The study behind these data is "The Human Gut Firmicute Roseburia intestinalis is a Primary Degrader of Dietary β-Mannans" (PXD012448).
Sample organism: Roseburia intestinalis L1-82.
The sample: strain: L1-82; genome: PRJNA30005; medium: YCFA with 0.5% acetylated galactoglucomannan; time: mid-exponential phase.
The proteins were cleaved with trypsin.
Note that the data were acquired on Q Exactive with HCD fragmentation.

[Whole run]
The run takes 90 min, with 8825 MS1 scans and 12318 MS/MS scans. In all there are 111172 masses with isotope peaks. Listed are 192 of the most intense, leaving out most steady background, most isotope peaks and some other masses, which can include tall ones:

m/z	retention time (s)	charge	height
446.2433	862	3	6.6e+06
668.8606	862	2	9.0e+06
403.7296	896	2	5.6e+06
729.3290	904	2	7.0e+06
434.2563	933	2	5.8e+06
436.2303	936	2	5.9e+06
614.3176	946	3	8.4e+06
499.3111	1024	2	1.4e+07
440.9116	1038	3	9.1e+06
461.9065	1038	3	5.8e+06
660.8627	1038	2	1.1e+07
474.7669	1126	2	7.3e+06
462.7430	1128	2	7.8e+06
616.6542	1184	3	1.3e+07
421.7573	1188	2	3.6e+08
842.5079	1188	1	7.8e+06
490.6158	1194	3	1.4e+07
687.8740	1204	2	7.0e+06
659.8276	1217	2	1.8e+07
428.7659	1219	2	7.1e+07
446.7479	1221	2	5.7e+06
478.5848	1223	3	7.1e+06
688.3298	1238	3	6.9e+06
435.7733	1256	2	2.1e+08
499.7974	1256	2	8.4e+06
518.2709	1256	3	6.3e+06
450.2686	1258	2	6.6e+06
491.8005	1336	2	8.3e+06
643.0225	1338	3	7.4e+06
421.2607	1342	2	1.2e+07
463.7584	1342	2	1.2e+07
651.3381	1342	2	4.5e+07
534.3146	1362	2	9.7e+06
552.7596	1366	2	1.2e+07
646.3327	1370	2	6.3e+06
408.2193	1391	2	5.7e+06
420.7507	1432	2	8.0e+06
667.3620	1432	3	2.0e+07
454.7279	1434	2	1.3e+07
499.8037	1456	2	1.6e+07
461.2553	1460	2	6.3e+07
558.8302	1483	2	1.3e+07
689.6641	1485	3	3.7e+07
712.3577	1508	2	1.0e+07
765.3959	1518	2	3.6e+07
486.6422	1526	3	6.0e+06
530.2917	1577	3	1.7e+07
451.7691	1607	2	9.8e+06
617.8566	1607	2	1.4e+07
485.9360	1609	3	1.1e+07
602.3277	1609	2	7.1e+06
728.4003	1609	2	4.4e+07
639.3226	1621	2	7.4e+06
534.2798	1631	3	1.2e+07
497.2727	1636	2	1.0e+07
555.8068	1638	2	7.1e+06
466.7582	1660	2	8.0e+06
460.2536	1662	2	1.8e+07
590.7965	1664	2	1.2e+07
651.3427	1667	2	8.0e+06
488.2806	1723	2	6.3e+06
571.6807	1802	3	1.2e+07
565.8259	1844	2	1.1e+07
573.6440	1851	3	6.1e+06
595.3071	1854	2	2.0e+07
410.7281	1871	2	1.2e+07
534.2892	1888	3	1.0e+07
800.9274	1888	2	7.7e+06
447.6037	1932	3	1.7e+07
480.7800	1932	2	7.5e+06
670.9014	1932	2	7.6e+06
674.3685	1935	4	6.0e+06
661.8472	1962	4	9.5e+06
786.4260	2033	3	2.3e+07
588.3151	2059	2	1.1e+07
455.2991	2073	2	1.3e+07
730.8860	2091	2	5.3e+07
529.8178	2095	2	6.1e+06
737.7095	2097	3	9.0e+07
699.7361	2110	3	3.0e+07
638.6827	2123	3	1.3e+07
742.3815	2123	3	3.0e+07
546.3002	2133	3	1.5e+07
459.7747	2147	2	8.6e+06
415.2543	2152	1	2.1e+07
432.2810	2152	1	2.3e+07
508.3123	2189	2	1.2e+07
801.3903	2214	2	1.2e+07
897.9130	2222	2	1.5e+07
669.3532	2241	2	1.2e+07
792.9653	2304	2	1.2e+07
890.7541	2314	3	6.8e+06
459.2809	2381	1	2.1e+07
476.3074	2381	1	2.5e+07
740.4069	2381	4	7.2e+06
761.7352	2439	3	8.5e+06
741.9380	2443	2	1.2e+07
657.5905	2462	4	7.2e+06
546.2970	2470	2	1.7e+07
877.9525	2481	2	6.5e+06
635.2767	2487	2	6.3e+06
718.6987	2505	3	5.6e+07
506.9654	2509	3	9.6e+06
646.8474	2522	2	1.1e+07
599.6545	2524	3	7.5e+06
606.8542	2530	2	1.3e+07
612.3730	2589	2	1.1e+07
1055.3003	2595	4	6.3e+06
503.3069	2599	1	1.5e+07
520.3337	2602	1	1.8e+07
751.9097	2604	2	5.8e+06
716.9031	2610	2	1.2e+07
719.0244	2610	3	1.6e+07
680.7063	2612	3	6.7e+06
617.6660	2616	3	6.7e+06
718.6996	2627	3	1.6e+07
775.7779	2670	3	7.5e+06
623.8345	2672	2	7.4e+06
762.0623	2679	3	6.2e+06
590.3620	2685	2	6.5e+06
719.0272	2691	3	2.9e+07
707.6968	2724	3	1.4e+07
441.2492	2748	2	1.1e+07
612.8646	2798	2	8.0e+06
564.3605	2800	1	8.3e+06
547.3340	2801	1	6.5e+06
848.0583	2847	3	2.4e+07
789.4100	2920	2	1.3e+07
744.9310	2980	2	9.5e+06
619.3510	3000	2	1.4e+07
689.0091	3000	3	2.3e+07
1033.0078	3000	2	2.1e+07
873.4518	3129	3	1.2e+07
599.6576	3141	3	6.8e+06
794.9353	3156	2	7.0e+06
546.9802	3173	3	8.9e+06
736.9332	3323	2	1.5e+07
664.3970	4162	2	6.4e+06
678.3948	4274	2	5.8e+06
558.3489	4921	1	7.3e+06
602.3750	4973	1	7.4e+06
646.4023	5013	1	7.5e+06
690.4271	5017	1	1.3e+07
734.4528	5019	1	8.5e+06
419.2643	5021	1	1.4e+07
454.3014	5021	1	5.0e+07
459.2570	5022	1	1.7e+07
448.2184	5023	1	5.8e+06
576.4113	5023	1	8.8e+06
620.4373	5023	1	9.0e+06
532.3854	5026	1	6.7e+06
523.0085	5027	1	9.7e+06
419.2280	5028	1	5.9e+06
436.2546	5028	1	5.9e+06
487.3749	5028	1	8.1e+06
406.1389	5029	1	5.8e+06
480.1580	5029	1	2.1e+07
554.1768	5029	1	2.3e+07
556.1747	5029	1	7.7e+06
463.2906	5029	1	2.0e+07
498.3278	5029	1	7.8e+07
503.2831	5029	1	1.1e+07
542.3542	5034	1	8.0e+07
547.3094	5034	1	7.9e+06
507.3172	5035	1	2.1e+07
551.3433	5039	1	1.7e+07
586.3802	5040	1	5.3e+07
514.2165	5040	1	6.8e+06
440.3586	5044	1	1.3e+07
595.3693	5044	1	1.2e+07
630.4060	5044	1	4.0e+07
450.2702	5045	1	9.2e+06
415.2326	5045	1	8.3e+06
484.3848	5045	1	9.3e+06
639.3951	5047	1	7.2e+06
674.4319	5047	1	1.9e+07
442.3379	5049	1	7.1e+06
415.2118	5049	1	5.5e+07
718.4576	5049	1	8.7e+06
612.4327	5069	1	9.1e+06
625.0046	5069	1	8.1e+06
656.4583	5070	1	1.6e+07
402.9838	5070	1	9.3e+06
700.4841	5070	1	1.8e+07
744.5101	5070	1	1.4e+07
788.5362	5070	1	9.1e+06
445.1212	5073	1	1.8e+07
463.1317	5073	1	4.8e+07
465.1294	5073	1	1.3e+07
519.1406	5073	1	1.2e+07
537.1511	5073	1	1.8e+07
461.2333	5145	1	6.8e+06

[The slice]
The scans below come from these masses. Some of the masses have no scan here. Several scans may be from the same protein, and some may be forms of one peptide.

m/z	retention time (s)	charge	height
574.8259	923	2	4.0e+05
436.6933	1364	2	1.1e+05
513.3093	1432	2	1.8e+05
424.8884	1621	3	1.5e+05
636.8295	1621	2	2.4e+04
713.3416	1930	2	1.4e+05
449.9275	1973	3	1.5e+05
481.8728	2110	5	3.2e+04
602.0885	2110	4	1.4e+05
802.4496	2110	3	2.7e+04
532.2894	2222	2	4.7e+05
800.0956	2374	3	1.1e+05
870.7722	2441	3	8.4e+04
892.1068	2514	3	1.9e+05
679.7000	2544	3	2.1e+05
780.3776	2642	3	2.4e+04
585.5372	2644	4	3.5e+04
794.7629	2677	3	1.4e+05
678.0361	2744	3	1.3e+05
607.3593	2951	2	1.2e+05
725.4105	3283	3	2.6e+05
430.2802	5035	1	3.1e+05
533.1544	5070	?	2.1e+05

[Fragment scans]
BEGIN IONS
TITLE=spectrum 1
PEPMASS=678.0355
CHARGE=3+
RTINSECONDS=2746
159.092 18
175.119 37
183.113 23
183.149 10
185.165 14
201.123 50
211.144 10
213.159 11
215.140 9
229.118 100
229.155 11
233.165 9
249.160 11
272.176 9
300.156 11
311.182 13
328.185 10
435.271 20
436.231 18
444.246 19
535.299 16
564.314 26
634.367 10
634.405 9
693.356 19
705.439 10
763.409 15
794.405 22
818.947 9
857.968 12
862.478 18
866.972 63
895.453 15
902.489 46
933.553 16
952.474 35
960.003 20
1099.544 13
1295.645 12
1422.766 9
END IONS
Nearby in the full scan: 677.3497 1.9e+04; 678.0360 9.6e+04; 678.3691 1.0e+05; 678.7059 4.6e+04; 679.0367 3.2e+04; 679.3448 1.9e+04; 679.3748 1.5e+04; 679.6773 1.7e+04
Candidate sequences:
#1 LDAPGRPLLFGTTEEFLR (99%)
Protein: Segregation and condensation protein B (scpB, C7GDJ1)
Fragment assignments: y1 at 175.119; y3 at 435.271; y4 at 564.314; y5 at 693.356; y6 at 794.405; y7 at 895.453; y8 at 952.474; y9 at 1099.544; y12 at 1422.766; y15 2+ at 866.972; y16 2+ at 902.489; y17 2+ at 960.003; b2 at 229.118; b3 at 300.156; b9 at 933.553; y15-H2O 2+ at 857.968; a2 at 201.123; PL-CO internal at 183.149; PL internal at 211.144; PGR internal at 311.182; PGRPLL internal at 634.405

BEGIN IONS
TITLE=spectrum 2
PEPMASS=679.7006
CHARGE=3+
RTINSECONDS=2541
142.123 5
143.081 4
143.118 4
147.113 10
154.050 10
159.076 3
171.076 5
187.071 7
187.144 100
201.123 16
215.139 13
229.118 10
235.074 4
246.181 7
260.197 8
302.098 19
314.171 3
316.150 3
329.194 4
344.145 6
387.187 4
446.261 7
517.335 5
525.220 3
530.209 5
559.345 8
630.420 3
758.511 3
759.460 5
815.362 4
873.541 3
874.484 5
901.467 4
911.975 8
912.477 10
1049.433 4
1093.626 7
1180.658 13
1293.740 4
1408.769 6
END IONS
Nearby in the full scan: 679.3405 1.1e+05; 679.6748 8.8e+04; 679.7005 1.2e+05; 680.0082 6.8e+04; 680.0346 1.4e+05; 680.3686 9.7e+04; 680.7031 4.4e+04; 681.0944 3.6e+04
Candidate sequences:
#1 TIGEDIDLSGYDKLGTVIK (99%)
Protein: 2-hydroxyacid dehydrogenase (RIL182_03863, A0AAQ2UFW5)
Fragment assignments: y1 at 147.113; y2 at 260.197; y5 at 517.335; y6 at 630.420; y7 at 758.511; y8 at 873.541; y10 at 1093.626; y11 at 1180.658; y12 at 1293.740; y13 at 1408.769; y17 2+ at 911.975; b2 at 215.139; a2 at 187.144; GT internal at 159.076; GE internal at 187.071; LS internal at 201.123; DI internal at 229.118; GED internal at 302.098; DLS internal at 316.150; DID internal at 344.145; y17 2+ M+1 at 912.477

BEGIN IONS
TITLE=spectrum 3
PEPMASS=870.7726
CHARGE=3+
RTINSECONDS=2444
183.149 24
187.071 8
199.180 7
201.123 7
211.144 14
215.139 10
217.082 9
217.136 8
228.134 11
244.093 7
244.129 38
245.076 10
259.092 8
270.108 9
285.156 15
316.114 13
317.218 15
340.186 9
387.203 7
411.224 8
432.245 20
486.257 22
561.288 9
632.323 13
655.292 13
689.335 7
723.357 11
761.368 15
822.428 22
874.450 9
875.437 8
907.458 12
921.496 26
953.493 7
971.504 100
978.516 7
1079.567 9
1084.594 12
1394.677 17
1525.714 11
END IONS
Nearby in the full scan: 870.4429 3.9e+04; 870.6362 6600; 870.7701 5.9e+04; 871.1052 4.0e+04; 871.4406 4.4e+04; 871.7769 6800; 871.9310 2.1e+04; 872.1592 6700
Candidate sequences: no peptide assigned

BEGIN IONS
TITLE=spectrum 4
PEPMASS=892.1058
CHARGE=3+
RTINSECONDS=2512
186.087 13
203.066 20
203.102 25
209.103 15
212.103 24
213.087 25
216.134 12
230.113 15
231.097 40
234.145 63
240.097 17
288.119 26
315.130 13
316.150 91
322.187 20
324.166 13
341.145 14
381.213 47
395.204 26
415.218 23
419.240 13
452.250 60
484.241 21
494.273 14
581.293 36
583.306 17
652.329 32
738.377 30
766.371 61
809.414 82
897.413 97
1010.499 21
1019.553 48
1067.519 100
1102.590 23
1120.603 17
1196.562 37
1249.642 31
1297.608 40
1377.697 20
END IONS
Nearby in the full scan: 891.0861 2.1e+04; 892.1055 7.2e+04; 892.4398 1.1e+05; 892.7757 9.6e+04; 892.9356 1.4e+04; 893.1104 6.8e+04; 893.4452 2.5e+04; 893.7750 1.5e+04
Candidate sequences:
#1 SDIVSVHAPLTEQTEGLMNAEAFSK (99%)
Protein: 2-hydroxyacid dehydrogenase (RIL182_03863, A0AAQ2UFW5)
Fragment assignments: y2 at 234.145; y3 at 381.213; y4 at 452.250; y5 at 581.293; y6 at 652.329; y7 at 766.371; y8 at 897.413; y9 at 1010.499; y10 at 1067.519; y11 at 1196.562; y12 at 1297.608; b2 at 203.066; b3 at 316.150; b4 at 415.218; b7 at 738.377; b8 at 809.414; b10 at 1019.553; b11 at 1120.603; b12 at 1249.642; b13 at 1377.697; y2-H2O at 216.134; b5-H2O at 484.241; b6-H2O at 583.306; b11-H2O at 1102.590; NA internal at 186.087; TE-CO internal at 203.102; HA internal at 209.103; QT-H2O internal at 212.103; TE-H2O internal at 213.087; QT internal at 230.113; TE internal at 231.097; TEG internal at 288.119; NAE internal at 315.130; SVH internal at 324.166; SVHA internal at 395.204; HAPL internal at 419.240

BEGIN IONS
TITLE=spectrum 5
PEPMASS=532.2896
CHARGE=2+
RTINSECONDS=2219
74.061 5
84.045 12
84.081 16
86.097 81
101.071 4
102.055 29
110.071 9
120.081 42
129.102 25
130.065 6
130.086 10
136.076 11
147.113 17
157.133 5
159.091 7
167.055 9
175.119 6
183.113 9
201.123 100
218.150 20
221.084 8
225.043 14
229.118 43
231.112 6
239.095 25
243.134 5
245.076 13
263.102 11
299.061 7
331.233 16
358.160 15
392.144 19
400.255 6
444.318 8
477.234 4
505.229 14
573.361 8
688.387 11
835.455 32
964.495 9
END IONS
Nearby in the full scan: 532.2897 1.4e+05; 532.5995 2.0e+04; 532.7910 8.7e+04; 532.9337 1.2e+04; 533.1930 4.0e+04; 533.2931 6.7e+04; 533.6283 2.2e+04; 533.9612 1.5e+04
Candidate sequences:
#1 VEFDELLAK (99%)
Protein: 2-hydroxyacid dehydrogenase (RIL182_03863, A0AAQ2UFW5)
Fragment assignments: y1 at 147.113; y2 at 218.150; y3 at 331.233; y4 at 444.318; y5 at 573.361; y6 at 688.387; y7 at 835.455; y8 at 964.495; b2 at 229.118; y1-H2O at 129.102; y1-NH3 at 130.086; a2 at 201.123; EL internal at 243.134; DE internal at 245.076; FD internal at 263.102; DEL internal at 358.160; EFD internal at 392.144; FDEL internal at 505.229; immonium E-H2O at 84.045; immonium K-NH3 at 84.081; immonium L/I at 86.097; immonium E at 102.055; immonium F at 120.081

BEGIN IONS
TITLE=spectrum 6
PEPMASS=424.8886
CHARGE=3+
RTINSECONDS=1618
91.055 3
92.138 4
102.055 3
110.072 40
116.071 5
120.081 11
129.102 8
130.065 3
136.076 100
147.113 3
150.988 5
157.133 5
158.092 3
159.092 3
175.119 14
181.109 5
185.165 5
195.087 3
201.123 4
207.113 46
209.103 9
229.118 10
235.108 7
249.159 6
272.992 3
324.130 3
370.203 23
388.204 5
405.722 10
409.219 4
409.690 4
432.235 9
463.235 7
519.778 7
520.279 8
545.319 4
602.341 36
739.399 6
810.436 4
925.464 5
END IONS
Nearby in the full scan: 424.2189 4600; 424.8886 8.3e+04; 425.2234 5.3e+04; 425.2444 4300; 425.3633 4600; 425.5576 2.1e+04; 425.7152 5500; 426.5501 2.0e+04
Candidate sequences:
#1 AYLDAHGIAWR (99%)
Protein: 2-hydroxyacid dehydrogenase (RIL182_03863, A0AAQ2UFW5)
Fragment assignments: y1 at 175.119; y3 at 432.235; y4 at 545.319; y5 at 602.341; y6 at 739.399; y6 2+ at 370.203; y7 at 810.436; y7 2+ at 405.722; y8 at 925.464; y8 2+ at 463.235; y9 2+ at 519.778; b2 at 235.108; y1-NH3 at 158.092; a2 at 207.113; AH-CO internal at 181.109; HG internal at 195.087; LD-CO internal at 201.123; AH internal at 209.103; LD internal at 229.118; DAH internal at 324.130; immonium H at 110.072; immonium Y at 136.076; immonium W at 159.092; y9 2+ M+1 at 520.279

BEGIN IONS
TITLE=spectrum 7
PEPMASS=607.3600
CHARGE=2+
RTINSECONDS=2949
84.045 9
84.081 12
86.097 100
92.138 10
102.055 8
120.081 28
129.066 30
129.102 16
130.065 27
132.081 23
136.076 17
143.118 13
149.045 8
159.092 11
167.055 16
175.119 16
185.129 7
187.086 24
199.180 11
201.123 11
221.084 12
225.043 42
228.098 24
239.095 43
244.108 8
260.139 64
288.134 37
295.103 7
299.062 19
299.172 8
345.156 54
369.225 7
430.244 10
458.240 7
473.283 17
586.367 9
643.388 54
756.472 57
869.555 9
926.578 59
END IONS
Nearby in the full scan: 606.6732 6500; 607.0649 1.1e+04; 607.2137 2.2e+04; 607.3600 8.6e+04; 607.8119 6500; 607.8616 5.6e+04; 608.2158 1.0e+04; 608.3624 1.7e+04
Candidate sequences:
#1 TWGIIGLGAIGR (99%)
Protein: 2-hydroxyacid dehydrogenase (RIL182_03863, A0AAQ2UFW5)
Fragment assignments: y1 at 175.119; y5 at 473.283; y6 at 586.367; y7 at 643.388; y8 at 756.472; y9 at 869.555; y10 at 926.578; b2 at 288.134; b3 at 345.156; b4 at 458.240; a2 at 260.139; a4 at 430.244; GA internal at 129.066; AI internal at 185.129; WG internal at 244.108; GLGA internal at 299.172; immonium L/I at 86.097; immonium W at 159.092

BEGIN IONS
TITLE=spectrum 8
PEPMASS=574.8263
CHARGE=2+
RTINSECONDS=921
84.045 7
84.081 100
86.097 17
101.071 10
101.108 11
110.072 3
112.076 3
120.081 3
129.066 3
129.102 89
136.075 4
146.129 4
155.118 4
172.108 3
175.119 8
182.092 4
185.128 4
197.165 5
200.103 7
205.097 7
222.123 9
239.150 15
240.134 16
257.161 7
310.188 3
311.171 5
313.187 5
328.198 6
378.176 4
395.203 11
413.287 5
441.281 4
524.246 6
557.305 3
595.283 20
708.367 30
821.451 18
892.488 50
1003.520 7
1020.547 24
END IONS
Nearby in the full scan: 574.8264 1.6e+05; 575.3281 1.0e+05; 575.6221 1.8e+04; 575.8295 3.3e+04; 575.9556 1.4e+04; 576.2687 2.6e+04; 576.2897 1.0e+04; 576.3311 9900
Candidate sequences:
#1 KQAIIAEYGR (99%)
Protein: Small ribosomal subunit protein uS15 (rpsO, C7GDK1)
Fragment assignments: y1 at 175.119; y3 at 395.203; y4 at 524.246; y5 at 595.283; y6 at 708.367; y7 at 821.451; y8 at 892.488; y9 at 1020.547; b2 at 257.161; b3 at 328.198; b4 at 441.281; y3-NH3 at 378.176; y9-NH3 at 1003.520; b2-H2O at 239.150; b2-NH3 at 240.134; b3-H2O at 310.188; b3-NH3 at 311.171; a1 at 101.108; a4 at 413.287; QA-CO internal at 172.108; AI internal at 185.128; QA internal at 200.103; QAI internal at 313.187; immonium E-H2O at 84.045; immonium K-NH3 at 84.081; immonium L/I at 86.097; immonium Q at 101.071; immonium Y at 136.075

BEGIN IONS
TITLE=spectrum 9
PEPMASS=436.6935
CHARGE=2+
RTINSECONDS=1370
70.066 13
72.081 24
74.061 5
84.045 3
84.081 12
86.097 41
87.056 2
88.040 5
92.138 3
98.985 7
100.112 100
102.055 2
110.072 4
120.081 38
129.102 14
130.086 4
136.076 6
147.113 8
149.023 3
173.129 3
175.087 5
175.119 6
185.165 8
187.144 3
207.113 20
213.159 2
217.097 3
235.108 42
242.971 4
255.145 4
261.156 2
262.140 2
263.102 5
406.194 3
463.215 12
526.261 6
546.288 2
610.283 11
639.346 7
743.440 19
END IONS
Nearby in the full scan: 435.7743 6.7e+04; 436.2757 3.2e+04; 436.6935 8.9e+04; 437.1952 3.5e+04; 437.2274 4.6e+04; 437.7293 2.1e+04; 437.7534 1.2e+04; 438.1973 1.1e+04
Candidate sequences:
#1 DFFGGSDK (99%)
Protein: 2-hydroxyacid dehydrogenase (RIL182_03863, A0AAQ2UFW5)
Fragment assignments: y1 at 147.113; y2 at 262.140; y4 at 406.194; y5 at 463.215; y6 at 610.283; b2 at 263.102; y1-H2O at 129.102; y1-NH3 at 130.086; a1 at 88.040; a2 at 235.108; immonium K-NH3 at 84.081; immonium F at 120.081

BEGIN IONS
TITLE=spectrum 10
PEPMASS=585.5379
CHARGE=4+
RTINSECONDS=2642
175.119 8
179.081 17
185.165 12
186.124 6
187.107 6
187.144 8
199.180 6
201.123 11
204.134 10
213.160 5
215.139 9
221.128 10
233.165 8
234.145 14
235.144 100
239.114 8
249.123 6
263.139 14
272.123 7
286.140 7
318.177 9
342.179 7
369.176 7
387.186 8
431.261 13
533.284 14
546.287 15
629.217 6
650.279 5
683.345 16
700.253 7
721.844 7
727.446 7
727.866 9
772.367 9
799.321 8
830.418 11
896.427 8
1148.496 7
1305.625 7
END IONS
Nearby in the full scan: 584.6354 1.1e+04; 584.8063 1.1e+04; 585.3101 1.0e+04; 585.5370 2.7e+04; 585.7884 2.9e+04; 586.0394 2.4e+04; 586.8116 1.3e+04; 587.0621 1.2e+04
Candidate sequences:
#1 YVGDITFTHFDNVFHDLNGK (99%)
Protein: 2-hydroxyacid dehydrogenase (RIL182_03863, A0AAQ2UFW5)
Fragment assignments: y2 at 204.134; y3 at 318.177; y4 at 431.261; y5 at 546.287; y6 at 683.345; y6 2+ at 342.179; y7 at 830.418; y11 at 1305.625; y12 2+ at 721.844; y13 2+ at 772.367; y15 2+ at 896.427; b2 at 263.139; y2-H2O at 186.124; y2-NH3 at 187.107; a2 at 235.144; IT-CO internal at 187.144; IT internal at 215.139; TF-CO internal at 221.128; TH internal at 239.114; TF internal at 249.123; VGD internal at 272.123; GDI internal at 286.140; GDIT internal at 387.186

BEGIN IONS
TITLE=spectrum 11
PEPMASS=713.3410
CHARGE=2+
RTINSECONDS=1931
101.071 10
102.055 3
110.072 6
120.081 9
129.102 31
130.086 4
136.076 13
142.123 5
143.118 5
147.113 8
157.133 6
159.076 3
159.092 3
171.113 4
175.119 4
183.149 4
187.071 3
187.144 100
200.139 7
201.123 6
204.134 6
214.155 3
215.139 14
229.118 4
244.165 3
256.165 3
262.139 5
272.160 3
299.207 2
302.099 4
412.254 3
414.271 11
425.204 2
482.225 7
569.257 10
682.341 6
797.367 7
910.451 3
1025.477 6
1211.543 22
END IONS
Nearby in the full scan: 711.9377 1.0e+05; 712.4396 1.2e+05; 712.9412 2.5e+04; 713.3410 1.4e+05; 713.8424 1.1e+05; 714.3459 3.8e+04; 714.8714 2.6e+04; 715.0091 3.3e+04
Compared with scan 2, this peptide measures about 611.41 Da lighter. Shared peaks include scan 2's b2 and y1. Shifted by that mass: that scan's y10 to 482.225 (y4 here), y11 to 569.257 (y5 here), y12 to 682.341 (y6 here), y13 to 797.367 (y7 here).
Candidate sequences:
#1 TIGEDIDLSGYDK (99%)
Protein: 2-hydroxyacid dehydrogenase (RIL182_03863, A0AAQ2UFW5)
Fragment assignments: y1 at 147.113; y2 at 262.139; y3 at 425.204; y4 at 482.225; y5 at 569.257; y6 at 682.341; y7 at 797.367; y8 at 910.451; y9 at 1025.477; y11 at 1211.543; b2 at 215.139; b3 at 272.160; y1-H2O at 129.102; y1-NH3 at 130.086; a2 at 187.144; a3 at 244.165; IG-CO internal at 143.118; GE-CO internal at 159.076; IG internal at 171.113; GE internal at 187.071; LS internal at 201.123; DI internal at 229.118; GED internal at 302.099; immonium E at 102.055; immonium Y at 136.076

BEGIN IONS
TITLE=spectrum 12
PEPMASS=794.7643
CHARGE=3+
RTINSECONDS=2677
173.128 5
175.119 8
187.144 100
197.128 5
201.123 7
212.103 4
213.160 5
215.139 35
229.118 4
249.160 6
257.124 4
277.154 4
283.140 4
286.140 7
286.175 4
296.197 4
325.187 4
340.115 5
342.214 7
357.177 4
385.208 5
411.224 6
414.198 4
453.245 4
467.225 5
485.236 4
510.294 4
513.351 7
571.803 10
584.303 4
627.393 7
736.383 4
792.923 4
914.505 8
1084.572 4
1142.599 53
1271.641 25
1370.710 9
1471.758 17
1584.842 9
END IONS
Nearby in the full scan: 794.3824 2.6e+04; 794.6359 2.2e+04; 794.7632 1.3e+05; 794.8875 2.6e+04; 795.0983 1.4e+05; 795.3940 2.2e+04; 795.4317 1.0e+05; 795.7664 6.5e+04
Candidate sequences:
#1 TIAGAGLDVLTVEPMSAENPLKR (99%)
Protein: 2-hydroxyacid dehydrogenase (RIL182_03863, A0AAQ2UFW5)
Fragment assignments: y1 at 175.119; y4 at 513.351; y5 at 627.393; y8 at 914.505; y10 at 1142.599; y10 2+ at 571.803; y11 at 1271.641; y12 at 1370.710; y13 at 1471.758; y13 2+ at 736.383; y14 at 1584.842; y14 2+ at 792.923; y21 2+ at 1084.572; b2 at 215.139; b3 at 286.175; b2-H2O at 197.128; b4-H2O at 325.187; b6-H2O at 453.245; a2 at 187.144; TV-CO internal at 173.128; TV internal at 201.123; NP internal at 212.103; VL internal at 213.160; LD internal at 229.118; AGAG internal at 257.124; GLD internal at 286.140; AGLD internal at 357.177; GLDV internal at 385.208

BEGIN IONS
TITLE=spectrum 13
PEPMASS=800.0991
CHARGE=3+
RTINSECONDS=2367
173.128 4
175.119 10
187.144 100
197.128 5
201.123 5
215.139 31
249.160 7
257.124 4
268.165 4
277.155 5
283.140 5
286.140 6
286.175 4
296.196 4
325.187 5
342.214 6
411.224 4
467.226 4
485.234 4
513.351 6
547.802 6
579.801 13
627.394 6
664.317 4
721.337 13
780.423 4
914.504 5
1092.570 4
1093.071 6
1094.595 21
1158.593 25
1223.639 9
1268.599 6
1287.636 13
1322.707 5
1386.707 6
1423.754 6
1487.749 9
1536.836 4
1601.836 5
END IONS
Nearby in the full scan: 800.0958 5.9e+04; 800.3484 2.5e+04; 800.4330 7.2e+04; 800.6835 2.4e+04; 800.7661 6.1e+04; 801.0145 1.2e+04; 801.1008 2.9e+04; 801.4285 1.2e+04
Compared with scan 12, this peptide measures about 16.00 Da heavier. The peaks in common include that scan's b2, b3, y1, y4, y5 and y8. Moved by the same mass, divided by the ion's charge: that scan's y10 to 1158.593, y10 2+ to 579.801, y11 to 1287.636, y12 to 1386.707, y13 to 1487.749.
Candidate sequences:
#1 TIAGAGLDVLTVEPM[Oxidation]SAENPLKR (90%)
Protein: 2-hydroxyacid dehydrogenase (RIL182_03863, A0AAQ2UFW5)
Fragment assignments: y1 at 175.119; y4 at 513.351; y5 at 627.394; y8 at 914.504; y10 at 1158.593; y10 2+ at 579.801; y11 at 1287.636; y12 at 1386.707; y13 at 1487.749; y21 2+ at 1092.570; b2 at 215.139; b3 at 286.175; y10-CH4SO at 1094.595; y10-CH4SO 2+ at 547.802; y11-CH4SO at 1223.639; y12-CH4SO at 1322.707; y13-CH4SO at 1423.754; y14-CH4SO at 1536.836; b2-H2O at 197.128; b3-H2O at 268.165; b4-H2O at 325.187; b9-H2O at 780.423; a2 at 187.144; TV-CO internal at 173.128; TV internal at 201.123; AGAG internal at 257.124; GLD internal at 286.140; y21 2+ M+1 at 1093.071

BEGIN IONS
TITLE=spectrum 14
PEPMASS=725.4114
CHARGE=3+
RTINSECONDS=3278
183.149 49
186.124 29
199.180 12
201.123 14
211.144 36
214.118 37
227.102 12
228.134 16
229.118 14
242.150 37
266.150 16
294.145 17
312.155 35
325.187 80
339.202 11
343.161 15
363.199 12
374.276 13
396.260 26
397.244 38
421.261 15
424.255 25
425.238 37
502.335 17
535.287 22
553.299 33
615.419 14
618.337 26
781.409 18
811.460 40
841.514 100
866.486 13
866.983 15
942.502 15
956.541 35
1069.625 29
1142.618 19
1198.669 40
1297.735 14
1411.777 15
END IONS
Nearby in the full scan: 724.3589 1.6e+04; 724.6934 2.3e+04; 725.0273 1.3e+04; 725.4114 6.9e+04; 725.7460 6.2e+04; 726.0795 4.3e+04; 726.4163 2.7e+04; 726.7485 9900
Candidate sequences:
#1 KGIPLEEVESVDSIVQRFK isolated at M+1 (30%)
#2 NKVHAVFDIAKGGAVISGVYK isolated at M+1 (5%)
#3 something else (65%)
More than one sequence is compatible with the scan.
Protein: Class II glutamine amidotransferase (ROSINTL182_08981, C7GGB3), if the peptide is right
Fragment assignments, taking the likeliest candidate: y5 2+ at 339.202; b2 at 186.124; b4 at 396.260; b8 at 866.486; b8-NH3 2+ at 425.238

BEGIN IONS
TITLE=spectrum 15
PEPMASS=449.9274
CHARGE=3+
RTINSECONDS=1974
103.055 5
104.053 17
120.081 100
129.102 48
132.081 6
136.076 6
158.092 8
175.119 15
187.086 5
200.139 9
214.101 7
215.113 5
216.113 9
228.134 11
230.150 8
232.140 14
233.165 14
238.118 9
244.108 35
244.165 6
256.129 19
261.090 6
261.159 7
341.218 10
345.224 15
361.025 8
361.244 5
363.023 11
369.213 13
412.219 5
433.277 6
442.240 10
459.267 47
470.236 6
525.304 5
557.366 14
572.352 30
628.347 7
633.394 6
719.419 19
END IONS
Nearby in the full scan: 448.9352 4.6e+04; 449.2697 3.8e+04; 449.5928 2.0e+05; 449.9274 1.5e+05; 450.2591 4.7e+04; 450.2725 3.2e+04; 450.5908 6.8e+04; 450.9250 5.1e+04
Candidate sequences:
#1 MKPSAIFLNLGR isolated at M+1 (98%)
Protein: 2-hydroxyacid dehydrogenase (RIL182_03863, A0AAQ2UFW5)
Fragment assignments: y1 at 175.119; y2 at 232.140; y3 at 345.224; y4 at 459.267; y5 at 572.352; y6 at 719.419; b6 at 628.347; y1-NH3 at 158.092; y2-NH3 at 215.113; y4-NH3 at 442.240; LN-CO internal at 200.139; LN internal at 228.134; IF-CO internal at 233.165; PSA-H2O internal at 238.118; PSA internal at 256.129; IF internal at 261.159; LNL internal at 341.218; PSAI internal at 369.213; immonium M at 104.053; immonium F at 120.081

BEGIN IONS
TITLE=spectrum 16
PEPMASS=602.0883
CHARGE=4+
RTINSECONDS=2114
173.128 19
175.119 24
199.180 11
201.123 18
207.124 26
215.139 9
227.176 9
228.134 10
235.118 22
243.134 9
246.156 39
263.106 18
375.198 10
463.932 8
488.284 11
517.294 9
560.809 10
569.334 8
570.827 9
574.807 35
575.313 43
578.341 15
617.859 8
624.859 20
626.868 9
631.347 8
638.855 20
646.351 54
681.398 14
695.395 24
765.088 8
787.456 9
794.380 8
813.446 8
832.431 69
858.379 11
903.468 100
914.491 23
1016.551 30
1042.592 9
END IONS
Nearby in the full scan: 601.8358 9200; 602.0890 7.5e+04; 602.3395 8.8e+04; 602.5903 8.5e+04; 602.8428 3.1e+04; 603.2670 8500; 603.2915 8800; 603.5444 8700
Candidate sequences:
#1 IKDSDRLIITPHIAWASLEAR (99%)
Protein: 2-hydroxyacid dehydrogenase (RIL182_03863, A0AAQ2UFW5)
Fragment assignments: y1 at 175.119; y2 at 246.156; y3 at 375.198; y4 at 488.284; y5 at 575.313; y6 at 646.351; y7 at 832.431; y8 at 903.468; y9 at 1016.551; b10 2+ at 578.341; b11 2+ at 626.868; b12 2+ at 695.395; b12 3+ at 463.932; b14 2+ at 787.456; b10-H2O 2+ at 569.334; b11-H2O 2+ at 617.859; SL-CO internal at 173.128; LI-CO internal at 199.180; SL internal at 201.123; PH-CO internal at 207.124; IT internal at 215.139; LI internal at 227.176; PH internal at 235.118; LE internal at 243.134

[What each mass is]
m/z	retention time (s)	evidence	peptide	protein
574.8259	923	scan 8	KQAIIAEYGR	rpsO
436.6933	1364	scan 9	DFFGGSDK	2-hydroxyacid dehydrogenase (A0AAQ2UFW5)
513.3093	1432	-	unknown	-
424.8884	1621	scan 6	AYLDAHGIAWR	2-hydroxyacid dehydrogenase (A0AAQ2UFW5)
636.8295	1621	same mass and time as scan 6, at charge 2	AYLDAHGIAWR	2-hydroxyacid dehydrogenase (A0AAQ2UFW5)
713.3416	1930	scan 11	TIGEDIDLSGYDK	2-hydroxyacid dehydrogenase (A0AAQ2UFW5)
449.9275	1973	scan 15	MKPSAIFLNLGR isolated at M+1	2-hydroxyacid dehydrogenase (A0AAQ2UFW5)
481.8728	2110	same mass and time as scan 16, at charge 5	IKDSDRLIITPHIAWASLEAR	2-hydroxyacid dehydrogenase (A0AAQ2UFW5)
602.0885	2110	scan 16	IKDSDRLIITPHIAWASLEAR	2-hydroxyacid dehydrogenase (A0AAQ2UFW5)
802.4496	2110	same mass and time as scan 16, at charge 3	IKDSDRLIITPHIAWASLEAR	2-hydroxyacid dehydrogenase (A0AAQ2UFW5)
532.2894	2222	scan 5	VEFDELLAK	2-hydroxyacid dehydrogenase (A0AAQ2UFW5)
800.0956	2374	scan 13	TIAGAGLDVLTVEPM[Oxidation]SAENPLKR	2-hydroxyacid dehydrogenase (A0AAQ2UFW5)
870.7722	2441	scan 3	unknown	-
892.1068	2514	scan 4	SDIVSVHAPLTEQTEGLMNAEAFSK	2-hydroxyacid dehydrogenase (A0AAQ2UFW5)
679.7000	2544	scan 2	TIGEDIDLSGYDKLGTVIK	2-hydroxyacid dehydrogenase (A0AAQ2UFW5)
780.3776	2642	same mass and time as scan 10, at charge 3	YVGDITFTHFDNVFHDLNGK	2-hydroxyacid dehydrogenase (A0AAQ2UFW5)
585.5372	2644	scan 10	YVGDITFTHFDNVFHDLNGK	2-hydroxyacid dehydrogenase (A0AAQ2UFW5)
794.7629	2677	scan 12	TIAGAGLDVLTVEPMSAENPLKR	2-hydroxyacid dehydrogenase (A0AAQ2UFW5)
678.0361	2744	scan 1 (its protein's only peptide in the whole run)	LDAPGRPLLFGTTEEFLR	scpB (rests on one peptide)
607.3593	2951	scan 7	TWGIIGLGAIGR	2-hydroxyacid dehydrogenase (A0AAQ2UFW5)
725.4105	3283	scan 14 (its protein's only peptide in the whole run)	KGIPLEEVESVDSIVQRFK isolated at M+1 (only a guess)	Class II glutamine amidotransferase (C7GGB3), if the peptide is right (rests on one peptide)
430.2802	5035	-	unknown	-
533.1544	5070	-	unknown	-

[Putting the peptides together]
- Scans 2, 4, 5, 6, 7, 9, 10, 11, 12, 13, 15 and 16: 11 peptides of 2-hydroxyacid dehydrogenase (RIL182_03863, A0AAQ2UFW5). These scans cover residues 10-28, 81-91, 128-159, 189-234, 251-294 and 307-314 of its 314 residues.